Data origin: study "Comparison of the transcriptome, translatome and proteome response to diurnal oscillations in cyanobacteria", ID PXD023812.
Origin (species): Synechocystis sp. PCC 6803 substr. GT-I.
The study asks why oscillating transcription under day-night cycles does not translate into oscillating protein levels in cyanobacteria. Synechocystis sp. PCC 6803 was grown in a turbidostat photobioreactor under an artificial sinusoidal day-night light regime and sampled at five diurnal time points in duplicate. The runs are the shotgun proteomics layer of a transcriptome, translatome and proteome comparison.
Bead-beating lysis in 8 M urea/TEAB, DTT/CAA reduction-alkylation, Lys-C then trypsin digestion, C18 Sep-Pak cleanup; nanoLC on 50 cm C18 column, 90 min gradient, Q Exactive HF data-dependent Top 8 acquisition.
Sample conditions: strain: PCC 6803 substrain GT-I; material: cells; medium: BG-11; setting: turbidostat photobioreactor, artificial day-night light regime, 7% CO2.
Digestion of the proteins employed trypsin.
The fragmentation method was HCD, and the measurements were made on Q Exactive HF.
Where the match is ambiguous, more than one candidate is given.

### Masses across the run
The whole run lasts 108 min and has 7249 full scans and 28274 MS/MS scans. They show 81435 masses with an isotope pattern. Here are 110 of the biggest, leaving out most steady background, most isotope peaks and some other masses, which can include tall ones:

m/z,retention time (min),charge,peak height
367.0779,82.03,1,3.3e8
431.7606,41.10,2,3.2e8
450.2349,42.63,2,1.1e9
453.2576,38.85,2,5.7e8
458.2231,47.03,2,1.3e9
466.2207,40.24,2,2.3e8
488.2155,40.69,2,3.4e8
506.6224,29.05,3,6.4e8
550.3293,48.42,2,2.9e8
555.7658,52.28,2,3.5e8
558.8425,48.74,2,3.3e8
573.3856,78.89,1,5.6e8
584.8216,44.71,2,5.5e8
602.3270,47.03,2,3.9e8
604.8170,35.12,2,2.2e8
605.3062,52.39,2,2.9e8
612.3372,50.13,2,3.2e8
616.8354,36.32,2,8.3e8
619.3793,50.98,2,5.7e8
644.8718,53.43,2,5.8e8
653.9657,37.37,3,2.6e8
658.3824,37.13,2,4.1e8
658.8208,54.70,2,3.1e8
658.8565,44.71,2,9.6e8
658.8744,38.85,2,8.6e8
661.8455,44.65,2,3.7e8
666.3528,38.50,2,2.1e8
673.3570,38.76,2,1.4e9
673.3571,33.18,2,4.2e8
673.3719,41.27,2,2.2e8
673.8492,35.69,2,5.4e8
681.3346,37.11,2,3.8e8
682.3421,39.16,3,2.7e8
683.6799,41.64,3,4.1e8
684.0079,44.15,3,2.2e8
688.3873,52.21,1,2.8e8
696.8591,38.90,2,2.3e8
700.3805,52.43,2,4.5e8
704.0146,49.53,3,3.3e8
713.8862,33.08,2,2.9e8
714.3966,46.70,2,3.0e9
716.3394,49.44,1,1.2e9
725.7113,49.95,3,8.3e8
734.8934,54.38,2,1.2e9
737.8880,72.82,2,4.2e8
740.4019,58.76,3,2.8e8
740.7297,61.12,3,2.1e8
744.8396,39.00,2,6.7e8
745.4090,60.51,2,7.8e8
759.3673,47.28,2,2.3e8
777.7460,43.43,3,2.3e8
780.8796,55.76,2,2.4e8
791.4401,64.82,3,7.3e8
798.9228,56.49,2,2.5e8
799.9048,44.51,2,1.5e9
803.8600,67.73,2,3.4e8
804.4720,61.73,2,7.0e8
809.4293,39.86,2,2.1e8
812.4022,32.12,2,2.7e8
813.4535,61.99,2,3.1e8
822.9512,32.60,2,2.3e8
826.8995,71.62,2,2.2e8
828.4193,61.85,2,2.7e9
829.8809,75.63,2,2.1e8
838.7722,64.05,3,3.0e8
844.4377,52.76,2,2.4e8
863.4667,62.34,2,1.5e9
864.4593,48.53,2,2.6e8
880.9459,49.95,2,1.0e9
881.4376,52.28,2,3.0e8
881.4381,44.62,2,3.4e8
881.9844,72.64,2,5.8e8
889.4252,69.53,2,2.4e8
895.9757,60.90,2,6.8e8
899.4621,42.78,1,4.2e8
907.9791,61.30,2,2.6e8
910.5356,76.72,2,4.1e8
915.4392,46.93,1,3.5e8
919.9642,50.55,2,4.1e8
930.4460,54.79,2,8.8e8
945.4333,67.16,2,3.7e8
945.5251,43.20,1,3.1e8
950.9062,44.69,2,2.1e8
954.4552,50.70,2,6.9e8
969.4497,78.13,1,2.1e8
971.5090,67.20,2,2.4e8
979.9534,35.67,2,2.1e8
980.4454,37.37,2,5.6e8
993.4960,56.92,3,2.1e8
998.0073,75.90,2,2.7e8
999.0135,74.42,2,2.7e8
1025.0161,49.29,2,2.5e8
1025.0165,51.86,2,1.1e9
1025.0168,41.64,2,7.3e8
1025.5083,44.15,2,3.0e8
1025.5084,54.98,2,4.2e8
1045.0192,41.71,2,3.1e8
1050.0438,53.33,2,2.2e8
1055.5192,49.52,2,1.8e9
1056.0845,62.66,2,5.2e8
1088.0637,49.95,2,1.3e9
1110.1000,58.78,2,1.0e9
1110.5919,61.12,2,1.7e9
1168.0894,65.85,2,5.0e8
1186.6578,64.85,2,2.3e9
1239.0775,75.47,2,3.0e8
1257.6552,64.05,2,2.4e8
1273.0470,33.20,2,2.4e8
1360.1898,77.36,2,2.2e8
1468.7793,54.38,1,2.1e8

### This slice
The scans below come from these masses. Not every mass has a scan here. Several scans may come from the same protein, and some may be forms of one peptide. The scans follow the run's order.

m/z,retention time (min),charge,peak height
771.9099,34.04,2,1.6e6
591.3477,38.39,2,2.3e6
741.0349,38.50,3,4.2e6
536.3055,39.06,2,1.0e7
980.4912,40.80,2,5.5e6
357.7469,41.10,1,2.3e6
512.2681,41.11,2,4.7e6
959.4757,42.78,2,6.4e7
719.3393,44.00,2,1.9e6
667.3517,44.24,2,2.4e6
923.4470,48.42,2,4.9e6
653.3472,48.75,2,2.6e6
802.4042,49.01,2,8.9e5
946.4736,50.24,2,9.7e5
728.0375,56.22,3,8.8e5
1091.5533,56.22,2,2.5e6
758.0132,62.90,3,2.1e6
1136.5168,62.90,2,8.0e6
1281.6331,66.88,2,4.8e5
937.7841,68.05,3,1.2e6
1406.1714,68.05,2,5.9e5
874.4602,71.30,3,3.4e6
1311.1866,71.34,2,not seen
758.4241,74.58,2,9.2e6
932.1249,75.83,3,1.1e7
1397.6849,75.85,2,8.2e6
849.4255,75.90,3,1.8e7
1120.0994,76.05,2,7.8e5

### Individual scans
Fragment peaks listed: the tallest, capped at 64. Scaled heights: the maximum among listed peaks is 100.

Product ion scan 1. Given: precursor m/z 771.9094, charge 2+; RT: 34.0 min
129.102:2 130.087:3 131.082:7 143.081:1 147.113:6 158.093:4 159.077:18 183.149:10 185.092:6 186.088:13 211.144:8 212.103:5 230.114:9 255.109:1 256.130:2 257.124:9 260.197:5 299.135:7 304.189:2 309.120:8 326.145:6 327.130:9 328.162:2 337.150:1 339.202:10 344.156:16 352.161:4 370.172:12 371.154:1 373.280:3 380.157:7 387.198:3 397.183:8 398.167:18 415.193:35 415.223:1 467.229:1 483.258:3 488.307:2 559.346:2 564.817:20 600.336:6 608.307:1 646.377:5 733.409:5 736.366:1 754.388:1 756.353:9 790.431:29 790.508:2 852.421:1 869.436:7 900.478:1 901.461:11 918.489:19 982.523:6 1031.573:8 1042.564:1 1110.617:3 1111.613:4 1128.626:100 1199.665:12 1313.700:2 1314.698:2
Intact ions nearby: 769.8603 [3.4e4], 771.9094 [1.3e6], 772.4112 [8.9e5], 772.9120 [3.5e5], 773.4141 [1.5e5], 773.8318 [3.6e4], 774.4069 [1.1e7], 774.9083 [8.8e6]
First choice: SAANAPIQGSSADIIK
Reliability: firm, 99%
Protein: DNA polymerase I (polA, Q55971)
Fragment ions: 147.113 = y1; 260.197 = y2; 373.280 = y3; 488.307 = y4; 559.346 = y5; 646.377 = y6; 733.409 = y7; 790.431 = y8; 918.489 = y9; 1031.573 = y10; 1128.626 = y11; 564.817 = y11++; 1199.665 = y12; 600.336 = y12++; 1313.700 = y13; 159.077 = b2; 230.114 = b3; 344.156 = b4; 415.193 = b5; 129.102 = y1-H2O; 130.087 = y1-NH3; 900.478 = y9-H2O; 901.461 = y9-NH3; 1110.617 = y11-H2O; 212.103 = b3-H2O; 326.145 = b4-H2O; 327.130 = b4-NH3; 397.183 = b5-H2O; 398.167 = b5-NH3; 608.307 = b7-NH3; 736.366 = b8-NH3; 131.082 = a2; 387.198 = a5; 143.081 = AA internal; 158.093 = AN-CO internal; 183.149 = PI-CO internal; 186.088 = AN internal; 211.144 = PI internal; 257.124 = AAN internal; 328.162 = AANA internal; 339.202 = PIQ internal; 483.258 = PIQGS internal; 1111.613 = y11-H2O iso1; 1314.698 = y13 iso1

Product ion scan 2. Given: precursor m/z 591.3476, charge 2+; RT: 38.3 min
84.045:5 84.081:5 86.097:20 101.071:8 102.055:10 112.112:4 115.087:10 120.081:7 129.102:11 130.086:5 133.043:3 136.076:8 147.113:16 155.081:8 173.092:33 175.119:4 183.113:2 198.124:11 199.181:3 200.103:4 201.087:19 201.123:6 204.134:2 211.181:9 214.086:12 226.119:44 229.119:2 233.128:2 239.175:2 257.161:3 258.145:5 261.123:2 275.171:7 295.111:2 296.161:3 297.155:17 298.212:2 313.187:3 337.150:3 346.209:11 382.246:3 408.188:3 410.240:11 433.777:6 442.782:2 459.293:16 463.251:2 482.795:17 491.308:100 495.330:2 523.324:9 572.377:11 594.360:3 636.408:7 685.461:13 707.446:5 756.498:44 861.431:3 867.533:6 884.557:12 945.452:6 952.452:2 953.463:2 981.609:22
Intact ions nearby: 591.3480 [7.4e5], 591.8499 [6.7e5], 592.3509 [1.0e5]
First choice: AEPQALILAQK
Reliability: firm, 99%
Protein: Histidine--tRNA ligase (hisS, Q55653)
Fragment ions: 147.113 = y1; 275.171 = y2; 346.209 = y3; 459.293 = y4; 572.377 = y5; 685.461 = y6; 756.498 = y7; 884.557 = y8; 442.782 = y8++; 981.609 = y9; 491.308 = y9++; 201.087 = b2; 129.102 = y1-H2O; 130.086 = y1-NH3; 257.161 = y2-H2O; 258.145 = y2-NH3; 867.533 = y8-NH3; 482.795 = y9-NH3++; 408.188 = b4-H2O; 173.092 = a2; 198.124 = PQ-CO internal; 200.103 = QA internal; 226.119 = PQ internal; 297.155 = PQA internal; 298.212 = ALI internal; 313.187 = QAL internal; 410.240 = PQAL internal; 523.324 = PQALI internal; 636.408 = PQALIL internal; 84.045 = immonium E-H2O; 84.081 = immonium K-NH3; 86.097 = immonium L/I; 101.071 = immonium Q; 102.055 = immonium E

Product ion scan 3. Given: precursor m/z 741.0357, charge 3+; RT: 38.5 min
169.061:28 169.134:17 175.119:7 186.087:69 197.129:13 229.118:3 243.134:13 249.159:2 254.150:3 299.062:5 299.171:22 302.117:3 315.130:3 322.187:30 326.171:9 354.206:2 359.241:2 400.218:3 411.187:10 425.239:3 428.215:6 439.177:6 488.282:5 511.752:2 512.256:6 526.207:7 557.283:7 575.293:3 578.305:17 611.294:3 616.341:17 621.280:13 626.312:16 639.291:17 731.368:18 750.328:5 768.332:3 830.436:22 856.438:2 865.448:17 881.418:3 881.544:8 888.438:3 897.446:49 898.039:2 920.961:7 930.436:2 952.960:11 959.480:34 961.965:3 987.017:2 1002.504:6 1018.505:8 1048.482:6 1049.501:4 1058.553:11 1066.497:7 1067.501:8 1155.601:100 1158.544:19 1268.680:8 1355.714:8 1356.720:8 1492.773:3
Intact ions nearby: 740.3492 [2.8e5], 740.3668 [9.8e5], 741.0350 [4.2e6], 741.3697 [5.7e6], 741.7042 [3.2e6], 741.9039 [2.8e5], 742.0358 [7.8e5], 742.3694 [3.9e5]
First choice: GQLEPGM[Oxidation]HSIPVEVDQEIAR
Reliability: firm, 98%
Protein: Adenosylhomocysteinase (ahcY, P74008)
Fragment ions: 175.119 = y1; 359.241 = y3; 488.282 = y4; 616.341 = y5; 731.368 = y6; 830.436 = y7; 959.480 = y8; 1058.553 = y9; 1155.601 = y10; 578.305 = y10++; 1268.680 = y11; 1355.714 = y12; 1492.773 = y13; 897.446 = y16++; 961.965 = y17++; 1018.505 = y18++; 186.087 = b2; 299.171 = b3; 428.215 = b4; 1066.497 = b10; 865.448 = y16-CH4SO++; 888.438 = y16-H2O++; 952.960 = y17-H2O++; 169.061 = b2-NH3; 411.187 = b4-NH3; 1002.504 = b10-CH4SO; 1048.482 = b10-H2O; 400.218 = a4; 169.134 = PV-CO internal; 197.129 = PV internal; 229.118 = VE internal; 243.134 = LE internal; 302.117 = PGM[Oxidation] internal; 326.171 = PVE internal; 425.239 = PVEV internal; 439.177 = PGM[Oxidation]H internal; 526.207 = PGM[Oxidation]HS internal; 639.291 = PGM[Oxidation]HSI internal; 1067.501 = b10 iso1; 1356.720 = y12 iso1

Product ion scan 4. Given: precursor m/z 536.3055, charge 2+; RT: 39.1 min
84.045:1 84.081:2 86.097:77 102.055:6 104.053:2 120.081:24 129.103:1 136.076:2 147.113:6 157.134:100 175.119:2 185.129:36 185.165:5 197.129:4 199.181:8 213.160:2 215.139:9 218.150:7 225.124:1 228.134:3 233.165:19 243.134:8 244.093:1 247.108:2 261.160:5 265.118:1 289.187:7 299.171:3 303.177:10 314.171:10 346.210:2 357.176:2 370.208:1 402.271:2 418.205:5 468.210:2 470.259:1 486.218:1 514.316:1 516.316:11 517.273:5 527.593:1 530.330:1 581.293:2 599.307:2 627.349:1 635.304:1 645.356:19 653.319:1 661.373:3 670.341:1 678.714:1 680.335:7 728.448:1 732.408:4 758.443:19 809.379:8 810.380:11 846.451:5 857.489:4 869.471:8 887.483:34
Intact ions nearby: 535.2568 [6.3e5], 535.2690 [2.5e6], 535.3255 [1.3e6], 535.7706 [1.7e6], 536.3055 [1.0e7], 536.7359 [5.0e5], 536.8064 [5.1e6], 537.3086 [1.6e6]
First choice: AIELENLAAK
Reliability: firm, 99%
Protein: DNA topoisomerase 1 (topA, P73810)
Fragment ions: 147.113 = y1; 218.150 = y2; 289.187 = y3; 402.271 = y4; 516.316 = y5; 645.356 = y6; 758.443 = y7; 887.483 = y8; 185.129 = b2; 314.171 = b3; 670.341 = b6; 129.103 = y1-H2O; 627.349 = y6-H2O; 869.471 = y8-H2O; 653.319 = b6-NH3; 157.134 = a2; 215.139 = IE-CO internal; 225.124 = IE-H2O internal; 228.134 = NL internal; 243.134 = IE internal; 244.093 = EN internal; 299.171 = NLA internal; 357.176 = LEN internal; 370.208 = NLAA internal; 470.259 = LENL internal; 486.218 = ELEN internal; 84.045 = immonium E-H2O; 84.081 = immonium K-NH3; 86.097 = immonium L/I; 102.055 = immonium E
Probable second peptide in the scan: FLEYVDAGR, charge 2, m/z 535.27; its peaks: 175.119 = y1; 261.160 = b2; 303.177 = y3; 418.205 = y4; 517.273 = y5; 680.335 = y6; 809.379 = y7

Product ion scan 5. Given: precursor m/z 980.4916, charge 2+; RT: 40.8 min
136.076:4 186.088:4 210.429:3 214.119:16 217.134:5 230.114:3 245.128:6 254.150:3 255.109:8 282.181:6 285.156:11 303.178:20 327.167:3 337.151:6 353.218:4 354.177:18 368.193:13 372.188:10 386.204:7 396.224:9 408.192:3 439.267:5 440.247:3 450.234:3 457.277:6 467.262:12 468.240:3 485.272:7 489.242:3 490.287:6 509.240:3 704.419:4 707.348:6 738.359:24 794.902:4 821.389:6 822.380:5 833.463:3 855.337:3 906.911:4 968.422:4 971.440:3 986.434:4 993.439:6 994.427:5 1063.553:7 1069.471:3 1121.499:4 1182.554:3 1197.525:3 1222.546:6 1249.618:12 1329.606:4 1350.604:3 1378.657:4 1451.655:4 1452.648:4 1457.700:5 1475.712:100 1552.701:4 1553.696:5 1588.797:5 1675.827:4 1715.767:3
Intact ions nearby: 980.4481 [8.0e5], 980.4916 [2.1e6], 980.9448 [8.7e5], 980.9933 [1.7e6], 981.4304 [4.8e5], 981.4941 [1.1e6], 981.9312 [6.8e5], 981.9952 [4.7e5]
First choice: VNASLPEGETEETITLEK
Reliability: firm, 99%
Protein: DNA topoisomerase 1 (topA, P73810)
Fragment ions: 490.287 = y4; 704.419 = y6; 833.463 = y7; 1063.553 = y9; 1249.618 = y11; 1378.657 = y12; 1475.712 = y13; 738.359 = y13++; 1588.797 = y14; 794.902 = y14++; 1675.827 = y15; 214.119 = b2; 285.156 = b3; 372.188 = b4; 485.272 = b5; 1457.700 = y13-H2O; 354.177 = b4-H2O; 467.262 = b5-H2O; 468.240 = b5-NH3; 457.277 = a5; 186.088 = NA internal; 386.204 = NASL internal

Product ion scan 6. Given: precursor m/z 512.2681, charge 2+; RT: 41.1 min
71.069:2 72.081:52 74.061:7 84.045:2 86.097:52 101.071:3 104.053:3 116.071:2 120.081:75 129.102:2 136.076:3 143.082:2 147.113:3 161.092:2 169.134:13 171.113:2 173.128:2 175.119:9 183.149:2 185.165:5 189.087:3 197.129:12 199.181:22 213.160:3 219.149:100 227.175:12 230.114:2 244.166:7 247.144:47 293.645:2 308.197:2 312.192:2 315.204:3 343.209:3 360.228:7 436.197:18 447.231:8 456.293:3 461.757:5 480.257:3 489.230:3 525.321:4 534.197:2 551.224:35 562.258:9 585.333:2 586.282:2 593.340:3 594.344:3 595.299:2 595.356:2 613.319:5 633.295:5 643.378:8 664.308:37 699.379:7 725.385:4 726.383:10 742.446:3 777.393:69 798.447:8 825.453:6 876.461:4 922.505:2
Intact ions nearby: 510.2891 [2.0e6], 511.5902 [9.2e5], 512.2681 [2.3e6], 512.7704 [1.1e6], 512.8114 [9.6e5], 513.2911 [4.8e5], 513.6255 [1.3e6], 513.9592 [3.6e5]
First choice: FVLIDC[Carbamidomethyl]TR
Reliability: firm, 99%
Protein: Slr0912 protein (slr0912, Q55376)
Fragment ions: 175.119 = y1; 436.197 = y3; 551.224 = y4; 664.308 = y5; 777.393 = y6; 876.461 = y7; 247.144 = b2; 360.228 = b3; 534.197 = y4-NH3; 219.149 = a2; 185.165 = VL-CO internal; 199.181 = LI-CO internal; 213.160 = VL internal; 227.175 = LI internal; 72.081 = immonium V; 74.061 = immonium T; 86.097 = immonium L/I; 120.081 = immonium F

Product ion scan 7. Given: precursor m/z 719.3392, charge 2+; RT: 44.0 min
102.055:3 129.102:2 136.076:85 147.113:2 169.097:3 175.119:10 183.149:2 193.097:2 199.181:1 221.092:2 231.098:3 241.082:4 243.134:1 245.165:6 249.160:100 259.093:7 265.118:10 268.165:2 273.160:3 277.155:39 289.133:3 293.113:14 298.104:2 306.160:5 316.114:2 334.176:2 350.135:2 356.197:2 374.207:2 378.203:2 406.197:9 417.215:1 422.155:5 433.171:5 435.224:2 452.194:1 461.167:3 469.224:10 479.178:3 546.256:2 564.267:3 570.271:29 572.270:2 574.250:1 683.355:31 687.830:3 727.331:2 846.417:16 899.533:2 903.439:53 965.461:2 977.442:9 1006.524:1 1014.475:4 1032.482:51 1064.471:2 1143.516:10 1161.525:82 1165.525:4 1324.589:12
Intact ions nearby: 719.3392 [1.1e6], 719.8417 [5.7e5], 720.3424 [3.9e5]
First choice: LYEEGYITYMR
Reliability: firm, 99%
Protein: DNA topoisomerase 1 (topA, P73810)
Fragment ions: 175.119 = y1; 306.160 = y2; 469.224 = y3; 570.271 = y4; 683.355 = y5; 846.417 = y6; 903.439 = y7; 1032.482 = y8; 1161.525 = y9; 1324.589 = y10; 277.155 = b2; 406.197 = b3; 289.133 = y2-NH3; 452.194 = y3-NH3; 1014.475 = y8-H2O; 1143.516 = y9-H2O; 574.250 = b5-H2O; 249.160 = a2; 378.203 = a3; 193.097 = GY-CO internal; 221.092 = GY internal; 231.098 = EE-CO internal; 241.082 = EE-H2O internal; 259.093 = EE internal; 265.118 = TY internal; 293.113 = YE internal; 298.104 = EEG-H2O internal; 316.114 = EEG internal; 334.176 = GYI internal; 350.135 = EGY internal; 422.155 = YEE internal; 435.224 = GYIT internal; 479.178 = YEEG internal; 102.055 = immonium E; 136.076 = immonium Y

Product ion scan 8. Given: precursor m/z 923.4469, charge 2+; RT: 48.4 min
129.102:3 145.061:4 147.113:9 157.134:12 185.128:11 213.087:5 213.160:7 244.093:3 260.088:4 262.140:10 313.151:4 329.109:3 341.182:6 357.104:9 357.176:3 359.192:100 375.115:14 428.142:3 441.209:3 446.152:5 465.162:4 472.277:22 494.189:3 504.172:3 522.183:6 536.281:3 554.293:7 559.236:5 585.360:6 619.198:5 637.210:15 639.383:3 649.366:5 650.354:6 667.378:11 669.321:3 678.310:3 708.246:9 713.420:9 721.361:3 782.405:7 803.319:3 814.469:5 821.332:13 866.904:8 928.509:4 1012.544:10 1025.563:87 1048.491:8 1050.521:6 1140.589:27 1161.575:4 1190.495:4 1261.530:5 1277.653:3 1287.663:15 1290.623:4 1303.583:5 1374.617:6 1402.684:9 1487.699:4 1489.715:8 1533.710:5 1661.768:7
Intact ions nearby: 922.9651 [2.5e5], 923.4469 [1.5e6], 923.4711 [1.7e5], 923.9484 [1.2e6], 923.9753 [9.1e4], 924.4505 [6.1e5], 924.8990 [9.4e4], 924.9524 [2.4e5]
First choice: LAN[Deamidated]GSDFDPNTGALLPDK
Reliability: firm, 98%
Protein: DNA topoisomerase 1 (topA, P73810)
Fragment ions: 147.113 = y1; 262.140 = y2; 359.192 = y3; 472.277 = y4; 585.360 = y5; 713.420 = y7; 814.469 = y8; 928.509 = y9; 1025.563 = y10; 1140.589 = y11; 1287.663 = y12; 1402.684 = y13; 1489.715 = y14; 1661.768 = y16; 866.904 = y17++; 185.128 = b2; 357.176 = b4; 559.236 = b6; 821.332 = b8; 1190.495 = b12; 1261.530 = b13; 1374.617 = b14; 1487.699 = b15; 129.102 = y1-H2O; 341.182 = y3-H2O; 803.319 = b8-H2O; 157.134 = a2; 145.061 = GS internal; 213.087 = DP internal; 244.093 = AN[Deamidated]G internal; 260.088 = N[Deamidated]GS internal; 313.151 = PNT internal; 375.115 = N[Deamidated]GSD internal; 441.209 = PNTGA internal; 465.162 = SDFD internal; 554.293 = PNTGAL internal

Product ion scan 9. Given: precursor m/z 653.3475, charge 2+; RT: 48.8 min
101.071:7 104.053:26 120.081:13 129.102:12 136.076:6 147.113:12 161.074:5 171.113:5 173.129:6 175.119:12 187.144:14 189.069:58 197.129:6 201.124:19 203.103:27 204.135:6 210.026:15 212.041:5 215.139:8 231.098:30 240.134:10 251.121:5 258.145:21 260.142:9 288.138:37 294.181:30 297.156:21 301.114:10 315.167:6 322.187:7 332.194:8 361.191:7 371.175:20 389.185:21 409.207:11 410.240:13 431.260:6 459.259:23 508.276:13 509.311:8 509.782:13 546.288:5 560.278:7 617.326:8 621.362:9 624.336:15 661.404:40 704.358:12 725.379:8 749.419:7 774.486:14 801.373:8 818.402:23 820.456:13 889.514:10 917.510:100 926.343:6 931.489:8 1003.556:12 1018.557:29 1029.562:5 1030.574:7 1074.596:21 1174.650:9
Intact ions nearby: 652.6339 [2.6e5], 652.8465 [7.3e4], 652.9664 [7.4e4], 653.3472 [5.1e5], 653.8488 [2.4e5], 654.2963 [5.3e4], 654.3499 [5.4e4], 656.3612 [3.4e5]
First choice: MGVTPAQIVDFK
Reliability: firm, 99%
Protein: DNA polymerase I (polA, Q55971)
Fragment ions: 147.113 = y1; 294.181 = y2; 409.207 = y3; 508.276 = y4; 621.362 = y5; 749.419 = y6; 820.456 = y7; 917.510 = y8; 459.259 = y8++; 1018.557 = y9; 509.782 = y9++; 1174.650 = y11; 189.069 = b2; 288.138 = b3; 389.185 = b4; 129.102 = y1-H2O; 371.175 = b4-H2O; 161.074 = a2; 260.142 = a3; 361.191 = a4; 173.129 = VT-CO internal; 201.124 = VT internal; 240.134 = GVT-H2O internal; 258.145 = GVT internal; 297.156 = PAQ internal; 410.240 = PAQI internal; 509.311 = PAQIV internal; 624.336 = PAQIVD internal; 101.071 = immonium Q; 104.053 = immonium M; 120.081 = immonium F
Probable second peptide in the scan: TEANDLPYLLR, charge 2, m/z 652.85; its peaks: 175.119 = y1; 231.098 = b2; 661.404 = y5; 774.486 = y6; 889.514 = y7; 1003.556 = y8; 1074.596 = y9

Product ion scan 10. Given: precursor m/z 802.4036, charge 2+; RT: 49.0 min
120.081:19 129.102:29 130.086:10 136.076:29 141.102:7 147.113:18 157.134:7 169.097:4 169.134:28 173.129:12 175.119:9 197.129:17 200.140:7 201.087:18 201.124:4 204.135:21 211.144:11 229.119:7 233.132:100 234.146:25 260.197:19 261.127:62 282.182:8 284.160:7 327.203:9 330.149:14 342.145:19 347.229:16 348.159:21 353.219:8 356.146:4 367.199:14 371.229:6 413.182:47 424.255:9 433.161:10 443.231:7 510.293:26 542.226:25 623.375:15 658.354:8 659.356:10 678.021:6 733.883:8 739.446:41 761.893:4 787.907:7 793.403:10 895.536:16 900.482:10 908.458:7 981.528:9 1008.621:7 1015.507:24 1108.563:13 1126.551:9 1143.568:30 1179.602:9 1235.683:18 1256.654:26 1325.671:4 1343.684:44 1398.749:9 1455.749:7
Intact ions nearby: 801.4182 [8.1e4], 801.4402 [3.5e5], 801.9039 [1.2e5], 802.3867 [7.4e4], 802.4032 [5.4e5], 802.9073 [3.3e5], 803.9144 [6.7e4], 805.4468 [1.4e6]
First choice: M[Oxidation]LSLQDNYLYLSK
Reliability: firm, 99%
Protein: Slr0912 protein (slr0912, Q55376)
Fragment ions: 147.113 = y1; 234.146 = y2; 347.229 = y3; 510.293 = y4; 623.375 = y5; 900.482 = y7; 1015.507 = y8; 1143.568 = y9; 1256.654 = y10; 1343.684 = y11; 261.127 = b2; 348.159 = b3; 129.102 = y1-H2O; 130.086 = y1-NH3; 1126.551 = y9-NH3; 1325.671 = y11-H2O; 197.129 = b2-CH4SO; 284.160 = b3-CH4SO; 330.149 = b3-H2O; 443.231 = b4-H2O; 233.132 = a2; 793.403 = prec-H2O++; 173.129 = LS-CO internal; 201.124 = LS internal; 136.076 = immonium Y

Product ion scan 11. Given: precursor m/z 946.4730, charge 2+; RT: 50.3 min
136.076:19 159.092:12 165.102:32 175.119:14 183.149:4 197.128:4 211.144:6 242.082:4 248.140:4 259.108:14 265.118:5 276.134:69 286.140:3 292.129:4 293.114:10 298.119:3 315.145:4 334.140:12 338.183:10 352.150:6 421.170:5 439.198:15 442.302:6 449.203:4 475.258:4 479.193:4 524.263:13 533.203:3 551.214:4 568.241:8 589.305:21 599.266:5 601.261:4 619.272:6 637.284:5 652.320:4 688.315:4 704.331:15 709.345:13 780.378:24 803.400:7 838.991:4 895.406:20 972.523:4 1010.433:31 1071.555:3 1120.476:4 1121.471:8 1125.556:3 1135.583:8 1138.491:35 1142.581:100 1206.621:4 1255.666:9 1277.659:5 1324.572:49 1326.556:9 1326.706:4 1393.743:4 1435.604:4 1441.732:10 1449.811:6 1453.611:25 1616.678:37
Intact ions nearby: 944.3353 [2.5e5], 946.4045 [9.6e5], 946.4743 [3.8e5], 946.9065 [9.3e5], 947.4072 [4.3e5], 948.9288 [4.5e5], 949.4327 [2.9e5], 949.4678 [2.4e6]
First choice: STYVDALPELVN[Deamidated]GQTQR
Reliability: firm, 99%
Protein: DNA polymerase I (polA, Q55971)
Fragment ions: 175.119 = y1; 589.305 = y5; 704.331 = y6; 803.400 = y7; 1142.581 = y10; 1255.666 = y11; 1326.706 = y12; 1441.732 = y13; 352.150 = b3; 637.284 = b6; 1125.556 = y10-NH3; 334.140 = b3-H2O; 619.272 = b6-H2O; 286.140 = VDA internal; 449.203 = YVDA internal; 136.076 = immonium Y

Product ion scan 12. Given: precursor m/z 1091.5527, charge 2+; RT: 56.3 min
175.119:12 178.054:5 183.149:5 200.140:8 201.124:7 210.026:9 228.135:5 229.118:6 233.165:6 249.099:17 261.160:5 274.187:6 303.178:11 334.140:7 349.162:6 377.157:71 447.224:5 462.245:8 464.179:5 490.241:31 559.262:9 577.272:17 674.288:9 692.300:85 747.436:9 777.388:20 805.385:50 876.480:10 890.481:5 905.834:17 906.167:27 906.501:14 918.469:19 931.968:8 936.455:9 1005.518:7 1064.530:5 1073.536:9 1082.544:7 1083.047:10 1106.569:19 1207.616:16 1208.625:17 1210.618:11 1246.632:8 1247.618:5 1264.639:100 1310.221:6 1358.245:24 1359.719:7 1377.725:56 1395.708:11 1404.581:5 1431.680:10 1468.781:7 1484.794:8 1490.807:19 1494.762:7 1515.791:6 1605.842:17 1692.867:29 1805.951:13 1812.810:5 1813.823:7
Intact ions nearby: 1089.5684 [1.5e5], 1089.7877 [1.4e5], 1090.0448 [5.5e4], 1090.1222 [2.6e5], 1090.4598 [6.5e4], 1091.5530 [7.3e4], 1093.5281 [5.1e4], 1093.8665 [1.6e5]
First choice: [Gln->pyro-Glu]-QHQLSDIIGTTEETTTGIVR
Reliability: firm, 99%
Protein: Adenosylhomocysteinase (ahcY, P74008)
Fragment ions: 175.119 = y1; 274.187 = y2; 747.436 = y7; 876.480 = y8; 1005.518 = y9; 1106.569 = y10; 1207.616 = y11; 1264.639 = y12; 1377.725 = y13; 1490.807 = y14; 1605.842 = y15; 1692.867 = y16; 1805.951 = y17; 249.099 = b2; 377.157 = b3; 490.241 = b4; 577.272 = b5; 692.300 = b6; 805.385 = b7; 918.469 = b8; 1246.632 = y12-H2O; 1247.618 = y12-NH3; 1359.719 = y13-H2O; 559.262 = b5-H2O; 674.288 = b6-H2O; 349.162 = a3; 462.245 = a4; 777.388 = a7; 1082.544 = prec-H2O++; 1083.047 = prec-NH3++; 201.124 = LS internal; 229.118 = DI internal; 1208.625 = y11 iso1

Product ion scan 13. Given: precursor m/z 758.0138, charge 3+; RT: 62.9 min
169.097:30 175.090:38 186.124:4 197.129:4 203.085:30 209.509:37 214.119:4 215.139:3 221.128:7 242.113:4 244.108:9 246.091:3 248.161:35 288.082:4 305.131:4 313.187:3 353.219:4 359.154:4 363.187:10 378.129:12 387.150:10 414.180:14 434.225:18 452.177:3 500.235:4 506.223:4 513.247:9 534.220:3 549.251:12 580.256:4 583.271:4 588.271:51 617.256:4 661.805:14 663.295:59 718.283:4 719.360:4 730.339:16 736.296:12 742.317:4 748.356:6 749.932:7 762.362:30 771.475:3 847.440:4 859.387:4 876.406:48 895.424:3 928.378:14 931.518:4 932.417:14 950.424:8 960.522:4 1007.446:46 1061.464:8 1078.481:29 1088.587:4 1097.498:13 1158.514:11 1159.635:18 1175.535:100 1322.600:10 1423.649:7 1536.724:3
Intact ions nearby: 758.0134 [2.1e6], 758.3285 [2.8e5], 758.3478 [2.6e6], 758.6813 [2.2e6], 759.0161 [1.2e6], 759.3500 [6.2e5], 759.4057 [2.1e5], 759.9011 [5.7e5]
First choice: AMFN[Deamidated]DGVLTFPAMNVNDADTK
Reliability: good, 95%
Protein: Adenosylhomocysteinase (ahcY, P74008)
Fragment ions: 248.161 = y2; 363.187 = y3; 434.225 = y4; 549.251 = y5; 663.295 = y6; 762.362 = y7; 876.406 = y8; 1007.446 = y9; 1078.481 = y10; 1175.535 = y11; 588.271 = y11++; 1322.600 = y12; 661.805 = y12++; 1423.649 = y13; 1536.724 = y14; 203.085 = b2; 736.296 = b7; 950.424 = b9; 1097.498 = b10; 1061.464 = y10-NH3; 1158.514 = y11-NH3; 895.424 = y17-H2O++; 718.283 = b7-H2O; 932.417 = b9-H2O; 175.090 = a2; 169.097 = PA internal; 186.124 = NV-CO internal; 197.129 = LT-H2O internal; 214.119 = NV internal; 215.139 = LT internal; 246.091 = MN internal; 288.082 = N[Deamidated]DG internal; 378.129 = FN[Deamidated]D internal; 387.150 = N[Deamidated]DGV internal; 414.180 = PAMN internal; 513.247 = PAMNV internal

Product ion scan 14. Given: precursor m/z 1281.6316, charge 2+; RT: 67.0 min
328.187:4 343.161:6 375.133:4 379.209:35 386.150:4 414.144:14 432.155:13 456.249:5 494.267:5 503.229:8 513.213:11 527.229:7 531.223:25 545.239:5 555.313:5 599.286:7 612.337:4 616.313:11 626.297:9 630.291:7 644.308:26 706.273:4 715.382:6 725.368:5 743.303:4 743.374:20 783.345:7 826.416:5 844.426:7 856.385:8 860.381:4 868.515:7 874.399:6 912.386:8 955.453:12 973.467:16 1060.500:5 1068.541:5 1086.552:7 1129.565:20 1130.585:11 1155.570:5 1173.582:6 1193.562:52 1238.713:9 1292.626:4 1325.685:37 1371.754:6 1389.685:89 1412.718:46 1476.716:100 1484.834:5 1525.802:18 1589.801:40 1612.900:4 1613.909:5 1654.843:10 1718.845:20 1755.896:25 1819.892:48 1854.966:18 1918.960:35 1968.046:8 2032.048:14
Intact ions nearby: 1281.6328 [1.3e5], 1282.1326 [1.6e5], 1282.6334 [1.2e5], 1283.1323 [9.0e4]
First choice: GMGADVIVTEISPVPAIEAAM[Oxidation]DGFR
Reliability: firm, 99%
Protein: Adenosylhomocysteinase (ahcY, P74008)
Fragment ions: 379.209 = y3; 783.345 = y7; 912.386 = y8; 1193.562 = y11; 1292.626 = y12; 1389.685 = y13; 1476.716 = y14; 1589.801 = y15; 1718.845 = y16; 1819.892 = y17; 1918.960 = y18; 2032.048 = y19; 432.155 = b5; 531.223 = b6; 644.308 = b7; 743.374 = b8; 844.426 = b9; 973.467 = b10; 1086.552 = b11; 1173.582 = b12; 1129.565 = y11-CH4SO; 1325.685 = y13-CH4SO; 1412.718 = y14-CH4SO; 1525.802 = y15-CH4SO; 1654.843 = y16-CH4SO; 1755.896 = y17-CH4SO; 1854.966 = y18-CH4SO; 1968.046 = y19-CH4SO; 414.144 = b5-H2O; 513.213 = b6-H2O; 626.297 = b7-H2O; 725.368 = b8-H2O; 826.416 = b9-H2O; 955.453 = b10-H2O; 1068.541 = b11-H2O; 1155.570 = b12-H2O; 503.229 = a6; 616.313 = a7; 715.382 = a8; 328.187 = DVI internal; 343.161 = GADV internal; 375.133 = MGAD internal

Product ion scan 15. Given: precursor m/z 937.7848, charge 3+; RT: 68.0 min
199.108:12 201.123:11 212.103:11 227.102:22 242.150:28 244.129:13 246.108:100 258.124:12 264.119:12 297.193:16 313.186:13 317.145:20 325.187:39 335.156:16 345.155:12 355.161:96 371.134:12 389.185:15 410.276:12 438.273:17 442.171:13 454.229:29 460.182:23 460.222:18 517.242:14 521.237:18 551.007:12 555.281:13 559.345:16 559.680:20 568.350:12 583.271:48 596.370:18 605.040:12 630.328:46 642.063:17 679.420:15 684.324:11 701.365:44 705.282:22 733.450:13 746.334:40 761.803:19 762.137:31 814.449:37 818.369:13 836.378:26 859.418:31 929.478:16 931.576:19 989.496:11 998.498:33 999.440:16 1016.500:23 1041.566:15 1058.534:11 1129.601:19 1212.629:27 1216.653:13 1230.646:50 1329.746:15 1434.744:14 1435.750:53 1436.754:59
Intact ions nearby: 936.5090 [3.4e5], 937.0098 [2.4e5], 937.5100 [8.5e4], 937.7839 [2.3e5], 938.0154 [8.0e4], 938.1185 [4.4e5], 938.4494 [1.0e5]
First choice: LQAM[Oxidation]GIAIDSLTPEQVEYIN[Deamidated]SWASGT
Reliability: good, 95%
Protein: Adenosylhomocysteinase (ahcY, P74008)
Fragment ions: 264.119 = y3; 335.156 = y4; 521.237 = y5; 836.378 = y8; 999.440 = y9; 242.150 = b2; 313.186 = b3; 460.222 = b4; 517.242 = b5; 630.328 = b6; 701.365 = b7; 814.449 = b8; 929.478 = b9; 1016.500 = b10; 1129.601 = b11; 1230.646 = b12; 246.108 = y3-H2O; 317.145 = y4-H2O; 705.282 = y7-H2O; 818.369 = y8-H2O; 998.498 = b10-H2O; 1212.629 = b12-H2O; 199.108 = TP internal; 201.123 = SL internal; 227.102 = PE internal; 258.124 = WA internal; 345.155 = SWA internal; 355.161 = PEQ internal; 389.185 = AM[Oxidation]GI internal; 454.229 = PEQV internal; 460.182 = N[Deamidated]SWA internal; 583.271 = PEQVE internal; 746.334 = PEQVEY internal

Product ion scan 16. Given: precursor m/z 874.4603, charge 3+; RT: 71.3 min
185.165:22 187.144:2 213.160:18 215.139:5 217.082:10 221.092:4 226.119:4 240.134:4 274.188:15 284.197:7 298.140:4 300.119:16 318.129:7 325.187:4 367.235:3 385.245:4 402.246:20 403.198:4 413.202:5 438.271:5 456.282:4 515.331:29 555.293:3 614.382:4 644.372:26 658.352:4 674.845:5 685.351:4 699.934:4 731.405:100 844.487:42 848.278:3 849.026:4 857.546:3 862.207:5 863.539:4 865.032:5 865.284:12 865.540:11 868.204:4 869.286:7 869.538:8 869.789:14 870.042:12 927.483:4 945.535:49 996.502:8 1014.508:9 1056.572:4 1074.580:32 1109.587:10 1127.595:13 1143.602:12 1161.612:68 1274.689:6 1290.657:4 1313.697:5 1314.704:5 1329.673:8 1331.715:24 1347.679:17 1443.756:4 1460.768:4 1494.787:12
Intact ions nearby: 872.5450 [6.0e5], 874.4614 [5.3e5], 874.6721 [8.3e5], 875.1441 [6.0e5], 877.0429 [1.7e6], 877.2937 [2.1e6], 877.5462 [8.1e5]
First choice: LVATANN[Deamidated]LESLYGISETLSELQVR
Reliability: tentative, 60%
Runners-up: LVATAN[Deamidated]NLESLYGISETLSELQVR - speculative, 35%
Protein: tRNA (guanine(46)-N(7))-methyltransferase (cbiT, P73547)
Fragment ions for the first candidate: 274.188 = y2; 402.246 = y3; 515.331 = y4; 644.372 = y5; 731.405 = y6; 844.487 = y7; 945.535 = y8; 1074.580 = y9; 1161.612 = y10; 1274.689 = y11; 1331.715 = y12; 1494.787 = y13; 213.160 = b2; 284.197 = b3; 385.245 = b4; 456.282 = b5; 685.351 = b7; 927.483 = b9; 1014.508 = b10; 1127.595 = b11; 1290.657 = b12; 1347.679 = b13; 1460.768 = b14; 1056.572 = y9-H2O; 1143.602 = y10-H2O; 1313.697 = y12-H2O; 367.235 = b4-H2O; 438.271 = b5-H2O; 996.502 = b10-H2O; 1109.587 = b11-H2O; 1329.673 = b13-H2O; 185.165 = a2; 187.144 = TL-CO internal; 215.139 = TL internal; 217.082 = ES internal; 221.092 = YG internal; 300.119 = SET-H2O internal; 318.129 = SET internal; 1314.704 = y12-H2O iso1

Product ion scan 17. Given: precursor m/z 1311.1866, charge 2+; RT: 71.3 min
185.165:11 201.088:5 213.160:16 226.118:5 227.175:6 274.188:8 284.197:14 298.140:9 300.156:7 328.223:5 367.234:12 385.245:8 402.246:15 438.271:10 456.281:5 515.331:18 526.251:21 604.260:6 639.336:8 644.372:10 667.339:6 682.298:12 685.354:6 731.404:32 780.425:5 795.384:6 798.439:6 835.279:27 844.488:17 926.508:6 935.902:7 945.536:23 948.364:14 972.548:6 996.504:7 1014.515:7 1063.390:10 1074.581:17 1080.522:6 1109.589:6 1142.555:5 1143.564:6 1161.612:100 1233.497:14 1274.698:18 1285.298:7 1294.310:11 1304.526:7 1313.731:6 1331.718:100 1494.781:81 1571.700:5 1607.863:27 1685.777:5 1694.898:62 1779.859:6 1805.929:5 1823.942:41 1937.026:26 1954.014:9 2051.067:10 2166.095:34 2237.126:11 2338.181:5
First choice: LVATAN[Deamidated]NLESLYGISETLSELQVR
Reliability: fair, 80%
Runners-up: LVATANN[Deamidated]LESLYGISETLSELQVR - speculative, 20%
Protein: tRNA (guanine(46)-N(7))-methyltransferase (cbiT, P73547)
Fragment ions for the first candidate: 274.188 = y2; 402.246 = y3; 515.331 = y4; 644.372 = y5; 731.404 = y6; 844.488 = y7; 945.536 = y8; 1074.581 = y9; 1161.612 = y10; 1274.698 = y11; 1331.718 = y12; 1494.781 = y13; 1607.863 = y14; 1694.898 = y15; 1823.942 = y16; 1937.026 = y17; 2051.067 = y18; 2166.095 = y19; 2237.126 = y20; 2338.181 = y21; 213.160 = b2; 284.197 = b3; 385.245 = b4; 456.281 = b5; 685.354 = b7; 798.439 = b8; 1014.515 = b10; 1805.929 = y16-H2O; 367.234 = b4-H2O; 438.271 = b5-H2O; 667.339 = b7-H2O; 780.425 = b8-H2O; 996.504 = b10-H2O; 1109.589 = b11-H2O; 185.165 = a2

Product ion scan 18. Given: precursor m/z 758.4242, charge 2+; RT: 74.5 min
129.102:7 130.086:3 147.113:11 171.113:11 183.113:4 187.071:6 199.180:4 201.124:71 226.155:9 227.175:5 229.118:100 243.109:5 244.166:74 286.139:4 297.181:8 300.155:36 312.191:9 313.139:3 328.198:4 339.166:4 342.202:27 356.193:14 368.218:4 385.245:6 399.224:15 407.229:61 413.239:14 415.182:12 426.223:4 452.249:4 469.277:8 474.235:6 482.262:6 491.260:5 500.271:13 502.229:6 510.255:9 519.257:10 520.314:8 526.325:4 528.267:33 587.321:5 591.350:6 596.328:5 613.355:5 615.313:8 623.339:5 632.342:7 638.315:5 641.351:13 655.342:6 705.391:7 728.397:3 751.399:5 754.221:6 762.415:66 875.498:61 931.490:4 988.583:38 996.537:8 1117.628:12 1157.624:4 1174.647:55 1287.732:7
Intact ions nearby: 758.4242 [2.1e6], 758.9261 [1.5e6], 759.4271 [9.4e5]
First choice: DLLGEILGNAIYPK
Reliability: firm, 99%
Protein: DNA polymerase I (polA, Q55971)
Fragment ions: 147.113 = y1; 244.166 = y2; 407.229 = y3; 520.314 = y4; 591.350 = y5; 705.391 = y6; 762.415 = y7; 875.498 = y8; 988.583 = y9; 1117.628 = y10; 1174.647 = y11; 1287.732 = y12; 229.118 = b2; 342.202 = b3; 399.224 = b4; 528.267 = b5; 641.351 = b6; 996.537 = b10; 129.102 = y1-H2O; 130.086 = y1-NH3; 226.155 = y2-H2O; 1157.624 = y11-NH3; 510.255 = b5-H2O; 623.339 = b6-H2O; 201.124 = a2; 500.271 = a5; 613.355 = a6; 171.113 = LG internal; 187.071 = GE internal; 199.180 = LL-CO internal; 227.175 = LL internal; 243.109 = GNA internal; 300.155 = LGE internal; 356.193 = LGNA internal; 413.239 = LLGE internal

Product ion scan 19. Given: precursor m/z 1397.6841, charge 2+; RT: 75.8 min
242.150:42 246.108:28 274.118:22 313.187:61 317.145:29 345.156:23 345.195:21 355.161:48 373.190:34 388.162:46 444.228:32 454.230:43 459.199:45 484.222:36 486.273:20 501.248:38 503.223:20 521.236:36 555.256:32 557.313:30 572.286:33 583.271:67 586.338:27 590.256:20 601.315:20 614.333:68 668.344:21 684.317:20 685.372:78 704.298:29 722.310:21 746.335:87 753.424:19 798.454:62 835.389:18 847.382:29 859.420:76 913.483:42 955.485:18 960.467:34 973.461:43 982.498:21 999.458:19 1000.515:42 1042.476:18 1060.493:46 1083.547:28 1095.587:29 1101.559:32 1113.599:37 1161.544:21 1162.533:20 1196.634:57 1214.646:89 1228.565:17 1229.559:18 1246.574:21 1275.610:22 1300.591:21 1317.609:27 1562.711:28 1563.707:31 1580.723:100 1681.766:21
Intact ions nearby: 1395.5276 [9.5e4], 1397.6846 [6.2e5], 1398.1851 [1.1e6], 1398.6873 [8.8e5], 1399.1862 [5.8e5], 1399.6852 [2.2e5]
Relative to scan 15, the neutral mass is about 16.98 Da lighter. The peaks in common include that scan's b2, b3 and y5.
First choice: LQAMGIAIDSLTPEQVEYINSWASGT
Reliability: firm, 99%
Protein: Adenosylhomocysteinase (ahcY, P74008)
Fragment ions: 521.236 = y5; 722.310 = y7; 835.389 = y8; 1580.723 = y14; 1681.766 = y15; 242.150 = b2; 313.187 = b3; 444.228 = b4; 501.248 = b5; 614.333 = b6; 685.372 = b7; 798.454 = b8; 913.483 = b9; 1000.515 = b10; 1113.599 = b11; 1214.646 = b12; 246.108 = y3-H2O; 317.145 = y4-H2O; 503.223 = y5-H2O; 590.256 = y6-H2O; 704.298 = y7-H2O; 1562.711 = y14-H2O; 1563.707 = y14-NH3; 484.222 = b5-NH3; 668.344 = b7-NH3; 982.498 = b10-H2O; 1095.587 = b11-H2O; 1196.634 = b12-H2O; 586.338 = a6; 274.118 = SW internal; 345.156 = SWA internal; 355.161 = PEQ internal; 373.190 = AMGI internal; 388.162 = NSW internal; 454.230 = PEQV internal; 459.199 = NSWA internal; 583.271 = PEQVE internal; 746.335 = PEQVEY internal

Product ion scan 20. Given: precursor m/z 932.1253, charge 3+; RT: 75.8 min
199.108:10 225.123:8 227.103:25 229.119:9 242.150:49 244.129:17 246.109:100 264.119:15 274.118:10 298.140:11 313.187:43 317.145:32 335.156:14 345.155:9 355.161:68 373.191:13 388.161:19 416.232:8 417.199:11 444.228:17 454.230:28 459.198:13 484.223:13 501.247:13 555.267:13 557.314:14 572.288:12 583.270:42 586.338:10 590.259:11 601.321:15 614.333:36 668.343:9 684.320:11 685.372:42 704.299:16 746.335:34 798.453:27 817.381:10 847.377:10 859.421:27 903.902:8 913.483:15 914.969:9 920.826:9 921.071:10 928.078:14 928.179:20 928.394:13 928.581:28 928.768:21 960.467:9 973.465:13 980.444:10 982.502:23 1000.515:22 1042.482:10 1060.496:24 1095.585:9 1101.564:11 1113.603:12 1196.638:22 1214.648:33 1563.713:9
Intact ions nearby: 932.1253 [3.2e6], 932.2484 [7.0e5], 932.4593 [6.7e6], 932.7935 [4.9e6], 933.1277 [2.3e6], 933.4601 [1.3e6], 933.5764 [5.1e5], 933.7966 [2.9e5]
Same neutral mass as scan 19, at another charge and at about the same time. The peaks in common include that scan's b5, b6, b7, b8, b9, b10, b11 and b12.
First choice: LQAMGIAIDSLTPEQVEYINSWASGT
Reliability: firm, 99%
Protein: Adenosylhomocysteinase (ahcY, P74008)
Fragment ions: 264.119 = y3; 335.156 = y4; 242.150 = b2; 313.187 = b3; 444.228 = b4; 501.247 = b5; 614.333 = b6; 685.372 = b7; 798.453 = b8; 913.483 = b9; 1000.515 = b10; 1113.603 = b11; 1214.648 = b12; 246.109 = y3-H2O; 317.145 = y4-H2O; 590.259 = y6-H2O; 704.299 = y7-H2O; 817.381 = y8-H2O; 980.444 = y9-H2O; 225.123 = b2-NH3; 484.223 = b5-NH3; 668.343 = b7-NH3; 982.502 = b10-H2O; 1095.585 = b11-H2O; 1196.638 = b12-H2O; 416.232 = a4; 586.338 = a6; 199.108 = TP internal; 227.103 = PE internal; 229.119 = ID internal; 274.118 = SW internal; 345.155 = SWA internal; 355.161 = PEQ internal; 373.191 = AMGI internal; 388.161 = NSW internal; 417.199 = DSLT internal; 454.230 = PEQV internal; 459.198 = NSWA internal; 583.270 = PEQVE internal; 746.335 = PEQVEY internal

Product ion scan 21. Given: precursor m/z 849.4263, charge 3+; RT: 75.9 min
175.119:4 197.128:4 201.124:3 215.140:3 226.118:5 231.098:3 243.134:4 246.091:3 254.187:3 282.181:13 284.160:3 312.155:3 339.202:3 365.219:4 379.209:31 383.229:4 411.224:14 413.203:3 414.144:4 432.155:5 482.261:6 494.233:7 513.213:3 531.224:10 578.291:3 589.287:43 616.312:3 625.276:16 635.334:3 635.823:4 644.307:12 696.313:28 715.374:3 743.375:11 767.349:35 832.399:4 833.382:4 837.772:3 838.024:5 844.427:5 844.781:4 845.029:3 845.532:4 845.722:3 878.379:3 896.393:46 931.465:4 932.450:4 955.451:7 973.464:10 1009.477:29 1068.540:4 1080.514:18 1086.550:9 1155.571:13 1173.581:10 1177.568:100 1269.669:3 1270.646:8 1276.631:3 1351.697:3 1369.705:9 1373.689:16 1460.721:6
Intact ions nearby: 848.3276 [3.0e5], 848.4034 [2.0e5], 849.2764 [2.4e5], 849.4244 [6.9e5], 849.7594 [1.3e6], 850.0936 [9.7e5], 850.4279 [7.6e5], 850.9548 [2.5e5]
Against scan 14, the neutral mass is about 15.99 Da lighter. Recurring here: scan 14's b6, b7, b8, b9, b10, b11, b12 and y3. Moved by the same mass: that scan's y7 to 767.349, y8 to 896.393, y11 to 1177.568, y12 to 1276.631, y13 to 1373.689.
First choice: GMGADVIVTEISPVPAIEAAMDGFR
Reliability: firm, 99%
Protein: Adenosylhomocysteinase (ahcY, P74008)
Fragment ions: 175.119 = y1; 379.209 = y3; 494.233 = y4; 625.276 = y5; 696.313 = y6; 767.349 = y7; 896.393 = y8; 1009.477 = y9; 1080.514 = y10; 1177.568 = y11; 589.287 = y11++; 1276.631 = y12; 1373.689 = y13; 1460.721 = y14; 246.091 = b3; 432.155 = b5; 531.224 = b6; 644.307 = b7; 743.375 = b8; 844.427 = b9; 973.464 = b10; 1086.550 = b11; 1173.581 = b12; 1270.646 = b13; 1369.705 = b14; 878.379 = y8-H2O; 414.144 = b5-H2O; 513.213 = b6-H2O; 955.451 = b10-H2O; 1068.540 = b11-H2O; 1155.571 = b12-H2O; 1351.697 = b14-H2O; 616.312 = a7; 197.128 = PV internal; 201.124 = VT internal; 215.140 = EI-CO internal; 231.098 = TE internal; 243.134 = EI internal; 282.181 = PAI internal; 284.160 = SPV internal; 365.219 = PVPA internal; 411.224 = PAIE internal; 482.261 = PAIEA internal

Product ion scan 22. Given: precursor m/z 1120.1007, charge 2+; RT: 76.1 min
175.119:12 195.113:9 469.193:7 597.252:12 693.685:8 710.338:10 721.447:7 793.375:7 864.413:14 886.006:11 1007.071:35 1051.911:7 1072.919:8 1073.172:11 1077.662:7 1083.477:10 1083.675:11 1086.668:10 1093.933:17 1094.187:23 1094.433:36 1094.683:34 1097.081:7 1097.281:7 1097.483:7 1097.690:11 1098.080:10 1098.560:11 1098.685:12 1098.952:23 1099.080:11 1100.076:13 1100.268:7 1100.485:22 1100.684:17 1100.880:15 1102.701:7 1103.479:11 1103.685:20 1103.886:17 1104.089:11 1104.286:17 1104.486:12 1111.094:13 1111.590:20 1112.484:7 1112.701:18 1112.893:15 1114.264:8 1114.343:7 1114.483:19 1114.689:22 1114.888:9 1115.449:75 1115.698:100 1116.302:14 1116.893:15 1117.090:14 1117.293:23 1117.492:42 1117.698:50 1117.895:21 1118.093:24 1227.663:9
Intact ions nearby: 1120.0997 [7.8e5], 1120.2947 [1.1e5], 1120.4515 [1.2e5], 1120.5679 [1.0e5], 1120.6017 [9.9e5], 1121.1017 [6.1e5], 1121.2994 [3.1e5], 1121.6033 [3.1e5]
First choice: [Gln->pyro-Glu]-QDLEQLTAIATVEEILASRR
Reliability: good, 90%
Protein: MorR protein (morR, P72730)
Fragment ions: 175.119 = y1; 886.006 = y16++; 1007.071 = y18++; 469.193 = b4; 597.252 = b5; 710.338 = b6; 1227.663 = y11-NH3; 793.375 = b7-H2O; 864.413 = b8-H2O; 1111.094 = prec-H2O++; 1111.590 = prec-NH3++

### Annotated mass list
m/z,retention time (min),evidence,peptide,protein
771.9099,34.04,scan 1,SAANAPIQGSSADIIK,polA
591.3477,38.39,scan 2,AEPQALILAQK,hisS
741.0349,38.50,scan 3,GQLEPGM[Oxidation]HSIPVEVDQEIAR,ahcY
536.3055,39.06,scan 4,AIELENLAAK,topA
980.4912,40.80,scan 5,VNASLPEGETEETITLEK,topA
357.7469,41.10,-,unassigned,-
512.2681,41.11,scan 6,FVLIDC[Carbamidomethyl]TR,Slr0912 protein (Q55376)
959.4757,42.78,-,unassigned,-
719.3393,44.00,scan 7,LYEEGYITYMR,topA
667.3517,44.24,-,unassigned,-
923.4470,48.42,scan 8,LAN[Deamidated]GSDFDPNTGALLPDK,topA
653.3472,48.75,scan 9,MGVTPAQIVDFK,polA
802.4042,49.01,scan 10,M[Oxidation]LSLQDNYLYLSK,Slr0912 protein (Q55376)
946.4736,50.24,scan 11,STYVDALPELVN[Deamidated]GQTQR,polA
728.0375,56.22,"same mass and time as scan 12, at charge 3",[Gln->pyro-Glu]-QHQLSDIIGTTEETTTGIVR,ahcY
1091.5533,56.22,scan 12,[Gln->pyro-Glu]-QHQLSDIIGTTEETTTGIVR,ahcY
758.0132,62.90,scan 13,AMFN[Deamidated]DGVLTFPAMNVNDADTK,ahcY
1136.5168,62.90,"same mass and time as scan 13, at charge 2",AMFN[Deamidated]DGVLTFPAMNVNDADTK,ahcY
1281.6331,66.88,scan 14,GMGADVIVTEISPVPAIEAAM[Oxidation]DGFR,ahcY
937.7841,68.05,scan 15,LQAM[Oxidation]GIAIDSLTPEQVEYIN[Deamidated]SWASGT,ahcY
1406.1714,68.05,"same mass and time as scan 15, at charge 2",LQAM[Oxidation]GIAIDSLTPEQVEYIN[Deamidated]SWASGT,ahcY
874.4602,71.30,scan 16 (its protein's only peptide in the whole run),LVATANN[Deamidated]LESLYGISETLSELQVR (site uncertain),cbiT (rests on one peptide)
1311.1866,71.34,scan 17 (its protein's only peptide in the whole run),LVATAN[Deamidated]NLESLYGISETLSELQVR (site uncertain),cbiT (rests on one peptide)
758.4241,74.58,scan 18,DLLGEILGNAIYPK,polA
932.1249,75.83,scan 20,LQAMGIAIDSLTPEQVEYINSWASGT,ahcY
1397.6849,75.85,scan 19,LQAMGIAIDSLTPEQVEYINSWASGT,ahcY
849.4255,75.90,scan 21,GMGADVIVTEISPVPAIEAAMDGFR,ahcY
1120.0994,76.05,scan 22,[Gln->pyro-Glu]-QDLEQLTAIATVEEILASRR,morR

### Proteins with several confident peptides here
- Scans 1, 9, 11 and 18: 4 peptides of DNA polymerase I (polA, Q55971). These scans cover residues 185-196, 448-461, 682-698 and 902-917 of its 986 residues.
- Scans 3, 12, 13, 14, 15, 19, 20 and 21: 5 peptides of Adenosylhomocysteinase (ahcY, P74008). These scans cover residues 145-164, 167-187, 235-259, 378-397 and 400-425 of its 425 residues.
- Scans 4, 5, 7 and 8: 4 peptides of DNA topoisomerase 1 (topA, P73810). These scans cover residues 228-245, 312-322, 600-609 and 817-834 of its 898 residues.
- Scans 6 and 10: 2 peptides of Slr0912 protein (slr0912, Q55376). These scans cover residues 1-13 and 76-83 of its 258 residues.